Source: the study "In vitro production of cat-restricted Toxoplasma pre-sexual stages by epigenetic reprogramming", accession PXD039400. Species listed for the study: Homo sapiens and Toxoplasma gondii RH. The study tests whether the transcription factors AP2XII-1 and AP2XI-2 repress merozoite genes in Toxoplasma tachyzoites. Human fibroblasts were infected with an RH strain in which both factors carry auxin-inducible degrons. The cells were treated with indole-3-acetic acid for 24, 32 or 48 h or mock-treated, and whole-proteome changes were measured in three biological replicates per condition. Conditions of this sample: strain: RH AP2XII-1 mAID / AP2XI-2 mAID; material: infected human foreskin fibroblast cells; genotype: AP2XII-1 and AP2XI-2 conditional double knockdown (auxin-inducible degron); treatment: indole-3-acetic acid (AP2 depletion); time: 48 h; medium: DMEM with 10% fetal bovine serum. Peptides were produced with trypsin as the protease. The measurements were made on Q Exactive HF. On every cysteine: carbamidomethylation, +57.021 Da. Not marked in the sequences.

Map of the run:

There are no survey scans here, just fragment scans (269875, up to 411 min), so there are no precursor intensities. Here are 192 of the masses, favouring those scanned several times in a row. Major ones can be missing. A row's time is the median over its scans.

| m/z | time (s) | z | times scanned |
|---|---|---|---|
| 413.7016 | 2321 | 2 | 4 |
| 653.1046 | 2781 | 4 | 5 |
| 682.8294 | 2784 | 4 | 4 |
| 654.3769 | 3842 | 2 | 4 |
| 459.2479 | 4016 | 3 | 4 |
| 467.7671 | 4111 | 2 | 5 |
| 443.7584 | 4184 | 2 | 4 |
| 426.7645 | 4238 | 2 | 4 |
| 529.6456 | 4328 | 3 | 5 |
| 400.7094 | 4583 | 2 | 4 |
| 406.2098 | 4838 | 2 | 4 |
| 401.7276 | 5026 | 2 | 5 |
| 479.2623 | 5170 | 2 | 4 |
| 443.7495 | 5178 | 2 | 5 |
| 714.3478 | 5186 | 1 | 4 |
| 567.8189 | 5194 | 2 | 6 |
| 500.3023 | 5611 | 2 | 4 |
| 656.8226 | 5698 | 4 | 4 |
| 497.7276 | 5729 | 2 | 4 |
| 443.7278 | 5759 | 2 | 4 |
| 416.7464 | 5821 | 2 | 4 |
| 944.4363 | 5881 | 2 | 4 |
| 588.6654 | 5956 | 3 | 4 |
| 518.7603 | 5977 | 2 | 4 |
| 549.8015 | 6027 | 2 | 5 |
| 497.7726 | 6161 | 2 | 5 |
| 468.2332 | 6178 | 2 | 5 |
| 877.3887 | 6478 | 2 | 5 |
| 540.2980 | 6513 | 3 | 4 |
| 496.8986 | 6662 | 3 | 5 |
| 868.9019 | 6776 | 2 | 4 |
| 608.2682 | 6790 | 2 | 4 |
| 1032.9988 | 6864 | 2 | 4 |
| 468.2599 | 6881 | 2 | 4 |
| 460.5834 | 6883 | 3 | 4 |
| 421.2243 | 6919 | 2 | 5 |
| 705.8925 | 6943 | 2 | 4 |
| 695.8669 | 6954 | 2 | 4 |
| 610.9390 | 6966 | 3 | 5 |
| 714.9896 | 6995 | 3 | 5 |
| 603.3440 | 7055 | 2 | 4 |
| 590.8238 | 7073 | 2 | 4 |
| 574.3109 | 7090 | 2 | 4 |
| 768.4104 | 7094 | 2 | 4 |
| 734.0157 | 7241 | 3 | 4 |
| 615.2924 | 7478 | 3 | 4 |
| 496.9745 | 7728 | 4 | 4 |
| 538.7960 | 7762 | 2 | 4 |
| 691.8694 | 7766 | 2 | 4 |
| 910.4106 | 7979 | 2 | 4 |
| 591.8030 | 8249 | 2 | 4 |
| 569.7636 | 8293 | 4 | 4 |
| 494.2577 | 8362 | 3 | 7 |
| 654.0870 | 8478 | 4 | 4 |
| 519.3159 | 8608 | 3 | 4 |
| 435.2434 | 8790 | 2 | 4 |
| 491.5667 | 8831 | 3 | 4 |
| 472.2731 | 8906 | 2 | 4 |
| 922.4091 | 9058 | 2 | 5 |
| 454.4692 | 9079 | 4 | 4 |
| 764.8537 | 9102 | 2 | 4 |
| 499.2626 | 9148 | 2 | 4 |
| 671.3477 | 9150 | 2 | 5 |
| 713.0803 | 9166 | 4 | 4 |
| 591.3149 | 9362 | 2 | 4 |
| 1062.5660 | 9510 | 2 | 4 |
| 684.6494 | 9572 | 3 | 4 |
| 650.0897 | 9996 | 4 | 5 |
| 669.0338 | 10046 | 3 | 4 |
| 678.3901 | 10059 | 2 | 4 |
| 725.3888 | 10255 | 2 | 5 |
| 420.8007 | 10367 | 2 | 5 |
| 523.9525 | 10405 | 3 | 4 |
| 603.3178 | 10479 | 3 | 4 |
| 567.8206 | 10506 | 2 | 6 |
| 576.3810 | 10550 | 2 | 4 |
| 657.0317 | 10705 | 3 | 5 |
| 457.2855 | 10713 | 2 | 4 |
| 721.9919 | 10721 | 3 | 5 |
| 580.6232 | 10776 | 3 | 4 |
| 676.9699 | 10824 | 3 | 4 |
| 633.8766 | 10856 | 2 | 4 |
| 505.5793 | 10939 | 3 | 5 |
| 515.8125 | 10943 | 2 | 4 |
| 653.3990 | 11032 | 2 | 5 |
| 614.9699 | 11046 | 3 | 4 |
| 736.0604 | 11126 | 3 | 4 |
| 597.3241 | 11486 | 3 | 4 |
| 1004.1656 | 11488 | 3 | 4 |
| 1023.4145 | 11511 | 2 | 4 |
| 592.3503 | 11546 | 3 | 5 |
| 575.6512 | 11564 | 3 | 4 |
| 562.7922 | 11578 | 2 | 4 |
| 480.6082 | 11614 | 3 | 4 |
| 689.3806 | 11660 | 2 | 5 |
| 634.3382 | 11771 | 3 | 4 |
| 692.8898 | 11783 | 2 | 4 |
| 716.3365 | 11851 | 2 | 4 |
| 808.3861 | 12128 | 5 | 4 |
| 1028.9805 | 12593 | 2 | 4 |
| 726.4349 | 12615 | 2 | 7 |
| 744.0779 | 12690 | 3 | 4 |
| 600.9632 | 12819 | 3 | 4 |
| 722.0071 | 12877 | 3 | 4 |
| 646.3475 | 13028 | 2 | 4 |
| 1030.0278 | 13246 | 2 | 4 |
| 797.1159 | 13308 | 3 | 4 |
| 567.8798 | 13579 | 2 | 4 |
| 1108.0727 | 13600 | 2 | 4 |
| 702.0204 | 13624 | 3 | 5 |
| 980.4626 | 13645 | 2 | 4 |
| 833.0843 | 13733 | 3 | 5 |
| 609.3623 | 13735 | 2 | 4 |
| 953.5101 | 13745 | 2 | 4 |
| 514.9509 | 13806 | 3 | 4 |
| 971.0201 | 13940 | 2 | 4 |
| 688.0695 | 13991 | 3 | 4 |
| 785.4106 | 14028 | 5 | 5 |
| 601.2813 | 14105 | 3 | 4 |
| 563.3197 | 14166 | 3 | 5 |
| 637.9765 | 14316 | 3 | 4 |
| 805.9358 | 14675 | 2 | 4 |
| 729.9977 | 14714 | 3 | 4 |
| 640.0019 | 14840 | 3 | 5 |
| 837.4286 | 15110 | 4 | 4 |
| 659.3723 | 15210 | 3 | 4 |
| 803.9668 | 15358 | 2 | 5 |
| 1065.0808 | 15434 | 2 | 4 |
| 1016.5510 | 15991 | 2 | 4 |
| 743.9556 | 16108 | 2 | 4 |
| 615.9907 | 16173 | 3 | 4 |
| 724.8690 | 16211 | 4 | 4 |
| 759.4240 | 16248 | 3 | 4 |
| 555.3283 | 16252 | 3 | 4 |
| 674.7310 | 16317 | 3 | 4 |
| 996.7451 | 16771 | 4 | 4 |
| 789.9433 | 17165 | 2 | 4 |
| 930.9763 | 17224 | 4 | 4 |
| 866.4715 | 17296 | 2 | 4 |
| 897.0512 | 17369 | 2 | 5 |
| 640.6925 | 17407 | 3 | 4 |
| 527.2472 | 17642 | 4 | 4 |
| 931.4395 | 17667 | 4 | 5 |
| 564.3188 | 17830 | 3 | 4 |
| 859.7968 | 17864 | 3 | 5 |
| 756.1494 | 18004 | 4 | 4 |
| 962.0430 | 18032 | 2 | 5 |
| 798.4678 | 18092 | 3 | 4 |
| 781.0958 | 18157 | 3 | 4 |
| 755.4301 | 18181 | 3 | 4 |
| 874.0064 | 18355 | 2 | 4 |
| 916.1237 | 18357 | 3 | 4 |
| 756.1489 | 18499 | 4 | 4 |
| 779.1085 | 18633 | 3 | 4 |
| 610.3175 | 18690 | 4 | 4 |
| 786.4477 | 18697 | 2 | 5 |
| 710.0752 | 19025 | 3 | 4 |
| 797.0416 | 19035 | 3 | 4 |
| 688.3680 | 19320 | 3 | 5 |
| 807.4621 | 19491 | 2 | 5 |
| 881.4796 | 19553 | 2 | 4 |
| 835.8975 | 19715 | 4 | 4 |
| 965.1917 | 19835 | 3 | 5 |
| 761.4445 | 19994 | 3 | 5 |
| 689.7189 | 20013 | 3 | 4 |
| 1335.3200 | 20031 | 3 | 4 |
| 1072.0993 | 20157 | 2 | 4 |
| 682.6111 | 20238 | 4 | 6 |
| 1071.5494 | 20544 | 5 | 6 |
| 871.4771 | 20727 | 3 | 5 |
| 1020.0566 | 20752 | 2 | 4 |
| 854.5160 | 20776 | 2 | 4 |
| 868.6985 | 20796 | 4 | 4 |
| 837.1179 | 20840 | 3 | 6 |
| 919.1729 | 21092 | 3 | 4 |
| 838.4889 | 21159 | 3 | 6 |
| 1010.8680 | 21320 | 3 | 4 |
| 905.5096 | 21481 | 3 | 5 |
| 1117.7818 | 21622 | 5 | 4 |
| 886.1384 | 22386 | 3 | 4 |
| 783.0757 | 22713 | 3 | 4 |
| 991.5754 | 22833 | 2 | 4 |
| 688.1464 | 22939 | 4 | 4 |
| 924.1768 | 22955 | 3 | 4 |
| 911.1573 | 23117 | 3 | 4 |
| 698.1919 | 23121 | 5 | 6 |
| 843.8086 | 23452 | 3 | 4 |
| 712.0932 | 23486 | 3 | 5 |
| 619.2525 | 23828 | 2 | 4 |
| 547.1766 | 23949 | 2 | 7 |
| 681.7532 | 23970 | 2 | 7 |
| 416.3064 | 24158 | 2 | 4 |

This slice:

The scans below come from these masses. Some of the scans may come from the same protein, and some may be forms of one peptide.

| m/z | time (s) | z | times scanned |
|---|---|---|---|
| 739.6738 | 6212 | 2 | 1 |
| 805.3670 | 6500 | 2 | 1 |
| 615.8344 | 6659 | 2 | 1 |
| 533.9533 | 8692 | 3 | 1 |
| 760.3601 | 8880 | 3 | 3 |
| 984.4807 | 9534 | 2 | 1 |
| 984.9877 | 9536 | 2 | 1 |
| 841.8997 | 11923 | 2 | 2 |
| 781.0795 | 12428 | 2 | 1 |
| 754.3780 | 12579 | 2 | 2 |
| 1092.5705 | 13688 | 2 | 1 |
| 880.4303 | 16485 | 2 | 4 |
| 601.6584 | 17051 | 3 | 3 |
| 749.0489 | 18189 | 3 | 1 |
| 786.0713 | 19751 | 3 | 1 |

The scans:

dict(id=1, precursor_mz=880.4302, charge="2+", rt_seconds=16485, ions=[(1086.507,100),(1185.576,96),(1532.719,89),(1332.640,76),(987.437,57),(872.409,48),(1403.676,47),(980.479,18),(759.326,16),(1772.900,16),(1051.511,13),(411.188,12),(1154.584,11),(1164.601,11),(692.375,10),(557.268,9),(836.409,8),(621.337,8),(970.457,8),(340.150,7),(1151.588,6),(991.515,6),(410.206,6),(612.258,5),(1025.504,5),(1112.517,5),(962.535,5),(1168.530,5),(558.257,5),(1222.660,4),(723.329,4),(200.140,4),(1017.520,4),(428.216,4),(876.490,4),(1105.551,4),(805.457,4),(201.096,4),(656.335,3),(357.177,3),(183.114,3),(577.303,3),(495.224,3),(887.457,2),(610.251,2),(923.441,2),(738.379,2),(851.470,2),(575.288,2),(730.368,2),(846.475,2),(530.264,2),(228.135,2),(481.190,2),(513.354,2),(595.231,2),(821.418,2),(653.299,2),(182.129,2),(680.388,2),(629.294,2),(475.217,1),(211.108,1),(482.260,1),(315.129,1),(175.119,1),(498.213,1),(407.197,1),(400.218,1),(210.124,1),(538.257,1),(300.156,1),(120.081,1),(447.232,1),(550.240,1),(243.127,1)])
Peaks accounted for:
175.119	y1+
498.213	y3+
612.258	y4+
759.326	y5+
872.409	y6+
987.437	y7+
1086.507	y8+
1185.576	y9+
1332.640	y10+
1403.676	y11+
1532.719	y12+
228.135	b2+
357.177	b3+
428.216	b4+
575.288	b5+
481.190	y3-NH3+
595.231	y4-NH3+
210.124	b2-H2O+
211.108	b2-NH3+
340.150	b3-NH3+
410.206	b4-H2O+
411.188	b4-NH3+
557.268	b5-H2O+
558.257	b5-NH3+
656.335	b6-H2O+
200.140	a2+
400.218	a4+
300.156	internal VEA
120.081	imm(F)
Peptide candidates:
1. QVEAFVVDLFNYCR - firm
Protein: Exportin, putative (BN1205_002330, B9QCZ2, Toxoplasma gondii)

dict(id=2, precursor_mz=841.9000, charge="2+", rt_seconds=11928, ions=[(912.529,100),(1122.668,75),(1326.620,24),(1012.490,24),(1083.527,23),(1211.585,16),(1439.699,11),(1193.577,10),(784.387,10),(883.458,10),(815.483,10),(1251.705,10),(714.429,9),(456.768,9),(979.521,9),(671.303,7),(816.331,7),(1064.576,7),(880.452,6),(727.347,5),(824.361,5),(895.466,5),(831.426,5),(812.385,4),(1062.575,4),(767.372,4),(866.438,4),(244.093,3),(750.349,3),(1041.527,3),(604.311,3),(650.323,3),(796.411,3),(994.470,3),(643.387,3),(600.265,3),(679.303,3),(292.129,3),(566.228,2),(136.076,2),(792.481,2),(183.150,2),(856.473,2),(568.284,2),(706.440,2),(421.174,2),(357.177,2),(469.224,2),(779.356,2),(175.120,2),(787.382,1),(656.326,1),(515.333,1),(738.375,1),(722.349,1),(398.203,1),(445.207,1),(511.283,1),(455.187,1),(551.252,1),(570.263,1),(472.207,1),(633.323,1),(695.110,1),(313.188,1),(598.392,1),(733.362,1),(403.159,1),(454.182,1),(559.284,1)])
Peaks accounted for:
175.120	y1+
469.224	y3+
784.387	y6+
883.458	y7+
1211.585	y10+
1326.620	y11+
1439.699	y12+
244.093	b2+
357.177	b3+
472.207	b4+
600.265	b5+
671.303	b6+
1012.490	b9+
1083.527	b10+
767.372	y6-NH3+
866.438	y7-NH3+
1193.577	y10-H2O+
994.470	b9-H2O+
136.076	imm(Y)
Peptide candidates:
1. DQLDQAEVLAMYMR - firm
Protein: ClpB protein, putative (BN1205_089170, A0A0F7UV30, Toxoplasma gondii)
Likely co-fragmented peptide: LAQQYYLVYQEPIPTAQLVQR, 3+, precursor 841.12. Ions: b3+ 313.188, y4+ 515.333, b5+ 604.311, y5+ 643.387, y6+ 714.429, b7+ 880.452, y8+ 912.529, b8+ 979.521, y10+ 1122.668, y11+ 1251.705

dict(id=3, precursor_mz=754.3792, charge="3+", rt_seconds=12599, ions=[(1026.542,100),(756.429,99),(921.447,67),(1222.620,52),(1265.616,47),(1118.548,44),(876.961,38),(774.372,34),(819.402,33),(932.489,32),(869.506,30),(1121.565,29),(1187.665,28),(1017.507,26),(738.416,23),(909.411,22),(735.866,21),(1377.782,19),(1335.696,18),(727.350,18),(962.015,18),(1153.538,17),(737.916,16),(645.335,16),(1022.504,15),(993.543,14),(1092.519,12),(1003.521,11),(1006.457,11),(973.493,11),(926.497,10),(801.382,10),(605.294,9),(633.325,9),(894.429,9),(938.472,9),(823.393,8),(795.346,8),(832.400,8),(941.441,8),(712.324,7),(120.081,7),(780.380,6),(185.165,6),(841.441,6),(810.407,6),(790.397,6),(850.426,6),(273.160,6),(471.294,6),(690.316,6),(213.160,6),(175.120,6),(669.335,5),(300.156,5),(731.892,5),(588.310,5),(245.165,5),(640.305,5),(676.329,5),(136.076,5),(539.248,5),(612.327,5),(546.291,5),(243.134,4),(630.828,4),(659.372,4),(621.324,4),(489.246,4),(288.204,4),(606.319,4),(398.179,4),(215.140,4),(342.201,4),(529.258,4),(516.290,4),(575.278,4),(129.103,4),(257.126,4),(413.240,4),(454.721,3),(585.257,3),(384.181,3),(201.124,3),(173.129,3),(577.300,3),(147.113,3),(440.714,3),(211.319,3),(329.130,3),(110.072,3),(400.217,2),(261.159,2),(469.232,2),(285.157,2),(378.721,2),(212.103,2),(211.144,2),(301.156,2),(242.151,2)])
Peaks accounted for:
175.120	y1+
288.204	y2+
516.290	y4+
645.335	y5+
774.372	y6+
921.447	y7+
1121.565	y9+
1222.620	y10+
1335.696	y11+
400.217	b4+
1017.507	y8-NH3+
212.103	b2-H2O+
795.346	b7-H2O+
398.179	b7-H2O++
909.411	b8-NH3+
454.721	b8-H2O++
1022.504	b9-NH3+
735.866	b13-NH3++
110.072	imm(H)
120.081	imm(F)
Peptide candidates:
1. QTIGM[Oxidation]EHLITSLFEENNLR - firm
Protein: ClpB protein, putative (BN1205_089170, A0A0F7UV30, Toxoplasma gondii)

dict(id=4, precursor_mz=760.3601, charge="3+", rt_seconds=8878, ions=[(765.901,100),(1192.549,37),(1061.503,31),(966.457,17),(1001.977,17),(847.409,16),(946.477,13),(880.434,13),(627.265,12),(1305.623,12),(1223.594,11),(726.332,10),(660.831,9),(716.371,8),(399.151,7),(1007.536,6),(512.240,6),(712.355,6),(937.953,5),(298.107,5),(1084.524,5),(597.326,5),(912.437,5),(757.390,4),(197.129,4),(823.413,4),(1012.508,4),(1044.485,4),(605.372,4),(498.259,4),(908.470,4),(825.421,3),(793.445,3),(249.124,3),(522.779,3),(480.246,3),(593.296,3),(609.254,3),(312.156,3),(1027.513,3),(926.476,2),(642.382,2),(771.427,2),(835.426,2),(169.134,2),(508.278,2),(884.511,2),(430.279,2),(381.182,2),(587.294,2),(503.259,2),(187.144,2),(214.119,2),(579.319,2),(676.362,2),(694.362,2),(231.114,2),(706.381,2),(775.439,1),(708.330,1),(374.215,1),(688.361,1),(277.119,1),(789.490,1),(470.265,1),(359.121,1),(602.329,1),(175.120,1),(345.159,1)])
Peaks accounted for:
175.120	y1+
430.279	y4+
688.361	y6+
522.779	y9++
587.294	y10++
660.831	y11++
765.901	y13++
823.413	y14++
880.434	y15++
937.953	y16++
966.457	y17++
1001.977	y18++
277.119	b2+
1027.513	y9-NH3+
757.390	y13-NH3++
249.124	a2+
Peptide candidates:
1. EFAGDNDPLFEAEREEALAR - firm
Protein: Exportin, putative (BN1205_002330, B9QCZ2, Toxoplasma gondii)

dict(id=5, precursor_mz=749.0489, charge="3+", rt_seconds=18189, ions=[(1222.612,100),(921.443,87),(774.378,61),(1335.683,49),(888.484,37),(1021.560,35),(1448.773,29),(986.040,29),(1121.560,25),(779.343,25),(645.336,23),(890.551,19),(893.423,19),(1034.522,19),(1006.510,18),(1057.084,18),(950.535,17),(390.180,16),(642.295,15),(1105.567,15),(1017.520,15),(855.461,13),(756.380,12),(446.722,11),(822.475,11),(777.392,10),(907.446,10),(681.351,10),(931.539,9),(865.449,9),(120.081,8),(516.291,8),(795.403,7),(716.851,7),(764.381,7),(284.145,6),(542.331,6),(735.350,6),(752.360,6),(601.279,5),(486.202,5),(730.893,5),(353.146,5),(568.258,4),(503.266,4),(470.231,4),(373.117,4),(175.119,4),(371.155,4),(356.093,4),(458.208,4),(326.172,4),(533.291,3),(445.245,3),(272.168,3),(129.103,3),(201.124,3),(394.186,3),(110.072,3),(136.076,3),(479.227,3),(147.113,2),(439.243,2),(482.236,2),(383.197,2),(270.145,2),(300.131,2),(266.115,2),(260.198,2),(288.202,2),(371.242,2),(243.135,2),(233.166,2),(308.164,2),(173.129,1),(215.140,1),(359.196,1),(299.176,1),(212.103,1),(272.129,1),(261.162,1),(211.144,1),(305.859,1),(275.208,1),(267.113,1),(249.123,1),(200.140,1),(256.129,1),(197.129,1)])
Compared with scan 3, the neutral mass is about 15.99 Da lighter. Recurring here: that scan's y2+, y4+, y5+, y6+, y7+, y9+, y10+ and y11+.
Peaks accounted for:
175.119	y1+
288.202	y2+
516.291	y4+
645.336	y5+
774.378	y6+
921.443	y7+
1034.522	y8+
1121.560	y9+
1222.612	y10+
1335.683	y11+
1448.773	y12+
1017.520	y8-NH3+
212.103	b2-H2O+
326.172	b3-NH3+
383.197	b4-NH3+
642.295	b6-H2O+
779.343	b7-H2O+
390.180	b7-H2O++
893.423	b8-NH3+
446.722	b8-H2O++
1006.510	b9-NH3+
503.266	b9-H2O++
173.129	internal SL-CO
197.129	internal TI-H2O
201.124	internal SL
215.140	internal TI
233.166	internal LF-CO
261.162	internal LF
110.072	imm(H)
120.081	imm(F)
Peptide candidates:
1. QTIGMEHLITSLFEENNLR - firm
Protein: ClpB protein, putative (BN1205_089170, A0A0F7UV30, Toxoplasma gondii)

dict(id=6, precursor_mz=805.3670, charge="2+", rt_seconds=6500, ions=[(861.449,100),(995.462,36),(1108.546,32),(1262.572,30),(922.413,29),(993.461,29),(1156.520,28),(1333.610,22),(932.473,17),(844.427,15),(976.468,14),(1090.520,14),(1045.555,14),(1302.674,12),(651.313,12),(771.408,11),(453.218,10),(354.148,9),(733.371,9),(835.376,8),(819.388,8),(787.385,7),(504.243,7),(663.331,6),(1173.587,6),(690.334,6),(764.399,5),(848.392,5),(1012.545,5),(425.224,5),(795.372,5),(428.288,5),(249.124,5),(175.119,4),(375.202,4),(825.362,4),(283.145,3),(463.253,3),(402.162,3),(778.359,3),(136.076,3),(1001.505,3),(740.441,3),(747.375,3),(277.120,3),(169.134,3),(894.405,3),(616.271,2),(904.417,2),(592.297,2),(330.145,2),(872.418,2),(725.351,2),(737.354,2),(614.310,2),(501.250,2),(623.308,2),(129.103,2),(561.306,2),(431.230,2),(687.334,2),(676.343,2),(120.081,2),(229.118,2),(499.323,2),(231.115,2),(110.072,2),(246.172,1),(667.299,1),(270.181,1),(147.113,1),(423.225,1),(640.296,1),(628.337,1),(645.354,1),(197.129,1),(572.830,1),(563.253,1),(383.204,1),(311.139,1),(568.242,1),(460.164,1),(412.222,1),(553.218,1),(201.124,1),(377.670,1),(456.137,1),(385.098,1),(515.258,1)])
Against scan 4, the neutral mass is about 669.34 Da lighter. The peaks in common include scan 4's b2+ and y1+. Moved by the same mass, divided by the ion's charge: that scan's y13++ to 431.230 (y7++ here).
Peaks accounted for:
175.119	y1+
375.202	y3+
504.243	y4+
651.313	y5+
764.399	y6+
861.449	y7+
431.230	y7++
976.468	y8+
1090.520	y9+
1262.572	y11+
1333.610	y12+
277.120	b2+
747.375	y6-NH3+
844.427	y7-NH3+
330.145	b3-H2O+
249.124	a2+
687.334	internal PLFEAE
120.081	imm(F)
Peptide candidates:
1. EFAGDNDPLFEAER - good
Protein: Exportin, putative (BN1205_002330, B9QCZ2, Toxoplasma gondii)

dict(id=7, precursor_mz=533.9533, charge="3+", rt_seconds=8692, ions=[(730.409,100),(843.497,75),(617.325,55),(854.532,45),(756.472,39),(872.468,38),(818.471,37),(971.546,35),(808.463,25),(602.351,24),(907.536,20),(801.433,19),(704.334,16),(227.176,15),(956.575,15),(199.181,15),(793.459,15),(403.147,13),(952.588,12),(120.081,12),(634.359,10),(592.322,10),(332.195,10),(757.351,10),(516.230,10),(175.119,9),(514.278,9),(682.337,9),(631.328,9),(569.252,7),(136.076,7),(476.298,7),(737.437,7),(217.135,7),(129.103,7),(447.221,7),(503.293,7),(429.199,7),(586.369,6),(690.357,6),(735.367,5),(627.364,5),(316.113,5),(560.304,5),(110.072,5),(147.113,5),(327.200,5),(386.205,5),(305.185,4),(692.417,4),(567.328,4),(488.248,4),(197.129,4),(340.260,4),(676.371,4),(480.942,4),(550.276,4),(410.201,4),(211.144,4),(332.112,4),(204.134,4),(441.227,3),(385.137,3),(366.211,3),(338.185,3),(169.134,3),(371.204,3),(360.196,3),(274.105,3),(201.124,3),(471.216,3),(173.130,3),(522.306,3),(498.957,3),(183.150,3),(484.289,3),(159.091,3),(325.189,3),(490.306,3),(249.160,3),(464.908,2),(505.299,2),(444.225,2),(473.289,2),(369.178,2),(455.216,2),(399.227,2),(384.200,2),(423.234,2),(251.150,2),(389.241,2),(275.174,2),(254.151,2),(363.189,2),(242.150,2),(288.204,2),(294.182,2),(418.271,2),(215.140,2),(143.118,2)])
Peaks accounted for:
147.113	y1+
371.204	y3+
484.289	y4+
631.328	y5+
801.433	y7+
872.468	y8+
971.546	y9+
201.124	b2+
516.230	b5+
129.103	y1-H2O+
567.328	y5-CH4SO+
737.437	y7-CH4SO+
907.536	y9-CH4SO+
735.367	y14-NH3++
173.130	a2+
110.072	imm(H)
Peptide candidates:
1. ISDEAIVAAVM[Oxidation]LSHK - good
Protein: ClpB protein, putative (BN1205_089170, A0A0F7UV30, Toxoplasma gondii)

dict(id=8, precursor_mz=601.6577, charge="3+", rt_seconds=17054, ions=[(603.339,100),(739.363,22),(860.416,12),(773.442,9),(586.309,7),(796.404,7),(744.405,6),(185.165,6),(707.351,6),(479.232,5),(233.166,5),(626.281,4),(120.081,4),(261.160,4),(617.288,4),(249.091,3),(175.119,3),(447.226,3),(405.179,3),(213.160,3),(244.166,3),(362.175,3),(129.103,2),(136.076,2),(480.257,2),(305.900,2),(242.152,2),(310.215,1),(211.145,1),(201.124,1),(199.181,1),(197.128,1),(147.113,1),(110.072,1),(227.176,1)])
Peaks accounted for:
147.113	y1+
479.232	y5+
860.416	y8+
739.363	y13++
213.160	b2+
129.103	y1-H2O+
185.165	a2+
110.072	imm(H)
120.081	imm(F)
Peptide candidates:
1. VILFIDELHMLM[Oxidation]GAGK - good
2. VILFIDELHM[Oxidation]LMGAGK - speculative
The fragments leave the site open.
Protein: ClpB protein, putative (BN1205_089170, A0A0F7UV30, Toxoplasma gondii)

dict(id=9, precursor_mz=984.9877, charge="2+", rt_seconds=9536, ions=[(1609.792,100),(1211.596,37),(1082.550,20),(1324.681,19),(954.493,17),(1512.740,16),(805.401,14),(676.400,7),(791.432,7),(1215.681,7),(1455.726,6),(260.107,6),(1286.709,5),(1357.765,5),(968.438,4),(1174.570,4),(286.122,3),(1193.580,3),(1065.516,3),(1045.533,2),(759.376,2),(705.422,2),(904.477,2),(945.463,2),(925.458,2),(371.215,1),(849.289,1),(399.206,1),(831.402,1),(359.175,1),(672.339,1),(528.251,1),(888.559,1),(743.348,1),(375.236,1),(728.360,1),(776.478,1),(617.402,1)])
Peaks accounted for:
375.236	y3+
676.400	y6+
791.432	y7+
954.493	y8+
1082.550	y9+
1211.596	y10+
1324.681	y11+
1455.726	y12+
728.360	y12++
1512.740	y13+
1609.792	y14+
805.401	y14++
260.107	b2+
359.175	b3+
1065.516	y9-NH3+
1193.580	y10-H2O+
286.122	internal PGM
399.206	internal PGMI
528.251	internal PGMIE
Peptide candidates:
1. MQVPGMIEQYDTTVTVR as its M+1 isotope - firm
Protein: Exportin, putative (BN1205_002330, B9QCZ2, Toxoplasma gondii)

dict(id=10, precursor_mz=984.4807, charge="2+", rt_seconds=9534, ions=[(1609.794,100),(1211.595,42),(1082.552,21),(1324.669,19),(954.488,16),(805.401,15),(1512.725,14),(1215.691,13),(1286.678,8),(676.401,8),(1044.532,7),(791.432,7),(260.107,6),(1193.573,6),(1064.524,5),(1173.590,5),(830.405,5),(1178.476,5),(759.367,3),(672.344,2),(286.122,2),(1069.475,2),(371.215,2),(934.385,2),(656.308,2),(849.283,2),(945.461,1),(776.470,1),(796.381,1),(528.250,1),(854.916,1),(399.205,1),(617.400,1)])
Peaks accounted for:
676.401	y6+
791.432	y7+
954.488	y8+
1082.552	y9+
1211.595	y10+
1324.669	y11+
1609.794	y14+
805.401	y14++
260.107	b2+
1193.573	y10-H2O+
286.122	internal PGM
399.205	internal PGMI
528.250	internal PGMIE
656.308	internal PGMIEQ
Peptide candidates:
1. MQVPGMIEQYDTTVTVR - firm
Protein: Exportin, putative (BN1205_002330, B9QCZ2, Toxoplasma gondii)

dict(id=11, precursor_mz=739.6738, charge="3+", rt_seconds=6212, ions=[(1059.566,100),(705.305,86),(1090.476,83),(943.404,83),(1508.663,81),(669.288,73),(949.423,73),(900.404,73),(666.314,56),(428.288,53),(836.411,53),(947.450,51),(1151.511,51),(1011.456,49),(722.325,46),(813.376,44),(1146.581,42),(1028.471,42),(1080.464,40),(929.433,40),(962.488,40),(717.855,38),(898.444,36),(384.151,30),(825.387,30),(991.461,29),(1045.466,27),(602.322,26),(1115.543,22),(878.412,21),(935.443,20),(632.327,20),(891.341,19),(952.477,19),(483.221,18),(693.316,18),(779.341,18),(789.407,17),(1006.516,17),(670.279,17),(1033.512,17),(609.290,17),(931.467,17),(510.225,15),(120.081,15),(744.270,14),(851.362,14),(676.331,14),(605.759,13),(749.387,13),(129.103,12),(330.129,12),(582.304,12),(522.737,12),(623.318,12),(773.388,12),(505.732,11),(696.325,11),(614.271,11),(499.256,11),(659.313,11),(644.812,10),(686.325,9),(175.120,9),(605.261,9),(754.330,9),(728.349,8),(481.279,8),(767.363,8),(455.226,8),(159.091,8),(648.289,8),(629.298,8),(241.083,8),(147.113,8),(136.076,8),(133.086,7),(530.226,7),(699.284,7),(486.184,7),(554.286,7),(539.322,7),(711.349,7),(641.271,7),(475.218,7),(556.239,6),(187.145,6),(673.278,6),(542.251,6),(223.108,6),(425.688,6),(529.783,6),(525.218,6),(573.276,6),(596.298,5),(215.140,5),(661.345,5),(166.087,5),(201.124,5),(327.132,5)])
Peaks accounted for:
147.113	y1+
510.225	y4+
609.290	y5+
666.314	y6+
813.376	y7+
900.404	y8+
1028.471	y9+
943.404	b9+
1090.476	b10+
659.313	b12++
129.103	y1-H2O+
749.387	y7-CH4SO+
1011.456	y9-NH3+
505.732	y9-H2O++
629.298	y11-NH3++
693.316	y12-H2O++
486.184	internal PDASD
120.081	imm(F)
Peptide candidates:
1. AKPDASDEEFVQSFGVDM[Oxidation]TK - good
Protein: ClpB protein, putative (BN1205_089170, A0A0F7UV30, Toxoplasma gondii)

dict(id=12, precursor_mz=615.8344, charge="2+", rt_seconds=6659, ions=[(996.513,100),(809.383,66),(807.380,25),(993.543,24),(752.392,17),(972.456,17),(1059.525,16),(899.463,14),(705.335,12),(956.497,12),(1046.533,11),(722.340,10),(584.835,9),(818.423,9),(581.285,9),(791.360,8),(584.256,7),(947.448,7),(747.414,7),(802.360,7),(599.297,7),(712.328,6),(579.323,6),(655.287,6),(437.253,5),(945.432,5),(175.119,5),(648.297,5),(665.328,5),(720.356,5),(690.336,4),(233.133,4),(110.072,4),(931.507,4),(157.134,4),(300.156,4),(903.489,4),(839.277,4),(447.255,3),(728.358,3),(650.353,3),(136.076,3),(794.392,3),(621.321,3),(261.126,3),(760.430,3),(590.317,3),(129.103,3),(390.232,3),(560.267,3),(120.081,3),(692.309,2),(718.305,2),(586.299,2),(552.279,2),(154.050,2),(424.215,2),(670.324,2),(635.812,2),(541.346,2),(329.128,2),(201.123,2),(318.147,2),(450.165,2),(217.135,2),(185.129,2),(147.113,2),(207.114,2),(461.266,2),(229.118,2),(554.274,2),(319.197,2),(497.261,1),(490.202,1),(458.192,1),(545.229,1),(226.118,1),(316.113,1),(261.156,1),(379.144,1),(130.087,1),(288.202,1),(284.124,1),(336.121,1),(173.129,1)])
Peaks accounted for:
147.113	y1+
319.197	y3+
390.232	y4+
461.266	y5+
590.317	y6+
705.335	y7+
818.423	y8+
931.507	y9+
1046.533	y10+
185.129	b2+
300.156	b3+
129.103	y1-H2O+
130.087	y1-NH3+
752.392	b7-H2O+
157.134	a2+
Peptide candidates:
1. AIDLLDEAAATK - good
Protein: ClpB protein, putative (BN1205_089170, A0A0F7UV30, Toxoplasma gondii)

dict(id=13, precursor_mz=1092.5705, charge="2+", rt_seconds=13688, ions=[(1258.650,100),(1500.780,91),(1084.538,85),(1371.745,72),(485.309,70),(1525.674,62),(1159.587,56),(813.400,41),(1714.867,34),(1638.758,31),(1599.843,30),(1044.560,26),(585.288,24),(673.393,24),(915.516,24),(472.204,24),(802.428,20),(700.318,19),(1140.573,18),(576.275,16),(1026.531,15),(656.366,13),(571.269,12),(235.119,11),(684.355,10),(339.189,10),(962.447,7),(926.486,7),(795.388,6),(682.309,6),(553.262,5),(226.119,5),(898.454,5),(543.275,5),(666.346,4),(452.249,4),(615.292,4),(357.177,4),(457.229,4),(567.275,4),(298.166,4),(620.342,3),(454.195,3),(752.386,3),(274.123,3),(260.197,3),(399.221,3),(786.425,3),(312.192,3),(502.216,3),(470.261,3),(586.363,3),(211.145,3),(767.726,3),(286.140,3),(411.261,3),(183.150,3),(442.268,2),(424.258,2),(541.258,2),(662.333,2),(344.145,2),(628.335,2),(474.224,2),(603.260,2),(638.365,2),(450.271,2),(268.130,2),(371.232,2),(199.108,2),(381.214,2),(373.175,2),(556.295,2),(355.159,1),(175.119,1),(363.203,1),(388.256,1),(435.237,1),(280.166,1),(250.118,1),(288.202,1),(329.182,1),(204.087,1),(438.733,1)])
Peaks accounted for:
260.197	y2+
388.256	y3+
485.309	y4+
586.363	y5+
673.393	y6+
802.428	y7+
915.516	y8+
1044.560	y9+
1159.587	y10+
1258.650	y11+
1371.745	y12+
1500.780	y13+
1599.843	y14+
1714.867	y15+
211.145	b2+
312.192	b3+
399.221	b4+
470.261	b5+
585.288	b6+
684.355	b7+
813.400	b8+
926.486	b9+
1140.573	b11+
371.232	y3-NH3+
656.366	y6-NH3+
381.214	b4-H2O+
452.249	b5-H2O+
567.275	b6-H2O+
666.346	b7-H2O+
795.388	b8-H2O+
183.150	a2+
442.268	a5+
199.108	internal PT
226.119	internal PQ
268.130	internal PTS-H2O
286.140	internal PTS
344.145	internal DVE
357.177	internal PTSA
373.175	internal SADV
457.229	internal DVEI
472.204	internal PTSAD
571.269	internal PTSADV
Peptide candidates:
1. LPTSADVEIVDELESTPQLK - firm
Protein: ClpB protein, putative (BN1205_089170, A0A0F7UV30, Toxoplasma gondii)

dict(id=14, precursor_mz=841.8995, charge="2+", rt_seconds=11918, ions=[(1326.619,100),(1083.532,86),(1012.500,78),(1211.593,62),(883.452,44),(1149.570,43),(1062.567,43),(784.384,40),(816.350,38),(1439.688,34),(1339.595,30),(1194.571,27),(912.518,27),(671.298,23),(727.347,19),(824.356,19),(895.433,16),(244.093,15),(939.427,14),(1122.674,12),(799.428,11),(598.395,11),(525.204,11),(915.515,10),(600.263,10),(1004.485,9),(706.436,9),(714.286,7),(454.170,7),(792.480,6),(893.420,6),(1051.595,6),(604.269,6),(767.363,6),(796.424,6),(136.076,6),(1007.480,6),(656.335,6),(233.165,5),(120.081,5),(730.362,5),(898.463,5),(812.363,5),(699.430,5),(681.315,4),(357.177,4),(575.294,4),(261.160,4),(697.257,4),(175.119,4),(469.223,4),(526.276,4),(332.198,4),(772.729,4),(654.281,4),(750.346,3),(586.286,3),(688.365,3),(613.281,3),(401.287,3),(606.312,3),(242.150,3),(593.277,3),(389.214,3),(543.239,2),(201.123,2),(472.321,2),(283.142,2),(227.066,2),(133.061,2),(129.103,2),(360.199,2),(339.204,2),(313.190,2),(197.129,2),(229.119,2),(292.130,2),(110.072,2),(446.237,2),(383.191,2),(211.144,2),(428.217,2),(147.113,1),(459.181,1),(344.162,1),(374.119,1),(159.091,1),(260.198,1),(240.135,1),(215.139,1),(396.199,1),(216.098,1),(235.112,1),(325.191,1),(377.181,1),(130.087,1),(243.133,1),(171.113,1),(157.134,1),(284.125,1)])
Same precursor as scan 2 and at about the same time. The peaks in common include that scan's b9+, b10+, y1+, y3+, y6+, y7+, y10+ and y11+.
Peaks accounted for:
175.119	y1+
469.223	y3+
784.384	y6+
883.452	y7+
1211.593	y10+
1326.619	y11+
244.093	b2+
357.177	b3+
600.263	b5+
671.298	b6+
1012.500	b9+
1083.532	b10+
767.363	y6-NH3+
1194.571	y10-NH3+
227.066	b2-NH3+
216.098	a2+
201.123	internal LD-CO
229.119	internal LD
242.150	internal QL
428.217	internal LDQA
136.076	imm(Y)
Peptide candidates:
1. DQLDQAEVLAMYMR - firm
Protein: ClpB protein, putative (BN1205_089170, A0A0F7UV30, Toxoplasma gondii)

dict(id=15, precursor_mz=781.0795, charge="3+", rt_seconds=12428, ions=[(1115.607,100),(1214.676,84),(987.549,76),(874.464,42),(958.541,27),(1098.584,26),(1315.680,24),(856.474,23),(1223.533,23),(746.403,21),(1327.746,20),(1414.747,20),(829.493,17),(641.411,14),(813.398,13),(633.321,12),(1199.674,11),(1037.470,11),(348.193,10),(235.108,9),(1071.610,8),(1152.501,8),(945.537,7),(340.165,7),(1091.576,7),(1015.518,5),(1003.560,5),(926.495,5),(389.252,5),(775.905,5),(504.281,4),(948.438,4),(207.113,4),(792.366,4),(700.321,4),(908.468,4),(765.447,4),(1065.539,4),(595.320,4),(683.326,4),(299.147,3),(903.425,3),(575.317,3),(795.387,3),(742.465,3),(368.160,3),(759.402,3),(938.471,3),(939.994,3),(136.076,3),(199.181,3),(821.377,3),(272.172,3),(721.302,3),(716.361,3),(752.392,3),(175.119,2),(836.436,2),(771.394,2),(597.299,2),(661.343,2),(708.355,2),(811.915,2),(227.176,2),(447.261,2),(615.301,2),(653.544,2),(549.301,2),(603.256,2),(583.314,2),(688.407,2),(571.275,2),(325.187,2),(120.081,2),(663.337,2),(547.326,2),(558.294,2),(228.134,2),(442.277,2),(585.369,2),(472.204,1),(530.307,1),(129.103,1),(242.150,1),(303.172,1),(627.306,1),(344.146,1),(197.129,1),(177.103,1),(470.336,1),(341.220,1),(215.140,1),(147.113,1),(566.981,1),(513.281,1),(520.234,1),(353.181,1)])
Peaks accounted for:
175.119	y1+
641.411	y5+
742.465	y6+
829.493	y7+
958.541	y8+
1071.610	y9+
1315.680	y11+
1414.747	y12+
1065.539	y19++
813.398	b8+
926.495	b9+
795.387	b8-H2O+
908.468	b9-H2O+
Peptide candidates:
1. LPTSADVEIVDELESTPQLKR as its M+1 isotope - firm
Protein: ClpB protein, putative (BN1205_089170, A0A0F7UV30, Toxoplasma gondii)

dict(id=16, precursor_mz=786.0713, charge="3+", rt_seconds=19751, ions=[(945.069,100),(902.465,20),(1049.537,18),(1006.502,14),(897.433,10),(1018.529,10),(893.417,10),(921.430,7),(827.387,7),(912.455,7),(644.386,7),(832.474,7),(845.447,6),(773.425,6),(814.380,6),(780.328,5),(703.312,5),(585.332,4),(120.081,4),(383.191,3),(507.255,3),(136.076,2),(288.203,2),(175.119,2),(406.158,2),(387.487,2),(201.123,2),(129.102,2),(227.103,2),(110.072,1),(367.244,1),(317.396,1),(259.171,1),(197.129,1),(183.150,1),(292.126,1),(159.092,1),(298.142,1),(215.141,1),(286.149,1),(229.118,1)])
Peaks accounted for:
644.386	y5+
773.425	y6+
902.465	y7+
1049.537	y8+
383.191	b4+
780.328	b7+
893.417	b8+
1006.502	b9+
129.102	y1-H2O+
406.158	internal FEE
110.072	imm(H)
120.081	imm(F)
Peptide candidates:
1. [Gln->pyro-Glu]-QTIGMEHLITSLFEENNLRK - good
Protein: ClpB protein, putative (BN1205_089170, A0A0F7UV30, Toxoplasma gondii)

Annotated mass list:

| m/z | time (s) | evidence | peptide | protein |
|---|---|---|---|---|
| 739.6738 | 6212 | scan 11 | AKPDASDEEFVQSFGVDM[Oxidation]TK | ClpB protein, putative (A0A0F7UV30) |
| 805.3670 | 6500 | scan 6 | EFAGDNDPLFEAER | Exportin, putative (B9QCZ2) |
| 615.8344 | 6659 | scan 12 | AIDLLDEAAATK | ClpB protein, putative (A0A0F7UV30) |
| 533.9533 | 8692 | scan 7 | ISDEAIVAAVM[Oxidation]LSHK | ClpB protein, putative (A0A0F7UV30) |
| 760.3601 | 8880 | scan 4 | EFAGDNDPLFEAEREEALAR | Exportin, putative (B9QCZ2) |
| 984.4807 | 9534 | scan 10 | MQVPGMIEQYDTTVTVR | Exportin, putative (B9QCZ2) |
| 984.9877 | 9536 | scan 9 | MQVPGMIEQYDTTVTVR as its M+1 isotope | Exportin, putative (B9QCZ2) |
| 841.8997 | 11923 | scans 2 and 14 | DQLDQAEVLAMYMR | ClpB protein, putative (A0A0F7UV30) |
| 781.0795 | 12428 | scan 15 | LPTSADVEIVDELESTPQLKR as its M+1 isotope | ClpB protein, putative (A0A0F7UV30) |
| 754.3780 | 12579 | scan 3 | QTIGM[Oxidation]EHLITSLFEENNLR | ClpB protein, putative (A0A0F7UV30) |
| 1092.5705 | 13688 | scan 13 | LPTSADVEIVDELESTPQLK | ClpB protein, putative (A0A0F7UV30) |
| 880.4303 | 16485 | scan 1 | QVEAFVVDLFNYCR | Exportin, putative (B9QCZ2) |
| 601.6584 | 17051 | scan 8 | VILFIDELHMLM[Oxidation]GAGK (site uncertain) | ClpB protein, putative (A0A0F7UV30) |
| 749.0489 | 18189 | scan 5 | QTIGMEHLITSLFEENNLR | ClpB protein, putative (A0A0F7UV30) |
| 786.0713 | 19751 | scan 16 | [Gln->pyro-Glu]-QTIGMEHLITSLFEENNLRK | ClpB protein, putative (A0A0F7UV30) |

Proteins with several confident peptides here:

- Scans 1, 4, 6, 9 and 10: 4 peptides of Exportin, putative (BN1205_002330, B9QCZ2, Toxoplasma gondii). These scans cover residues 1042-1055, 1075-1094 and 1104-1120 of its 1125 residues.
- Scans 2, 3, 5, 7, 8, 11, 12, 13, 14, 15 and 16: 9 peptides of ClpB protein, putative (BN1205_089170, A0A0F7UV30, Toxoplasma gondii). These scans cover residues 66-79, 126-146, 161-180, 227-246, 349-364, 440-454 and 465-476 of its 970 residues.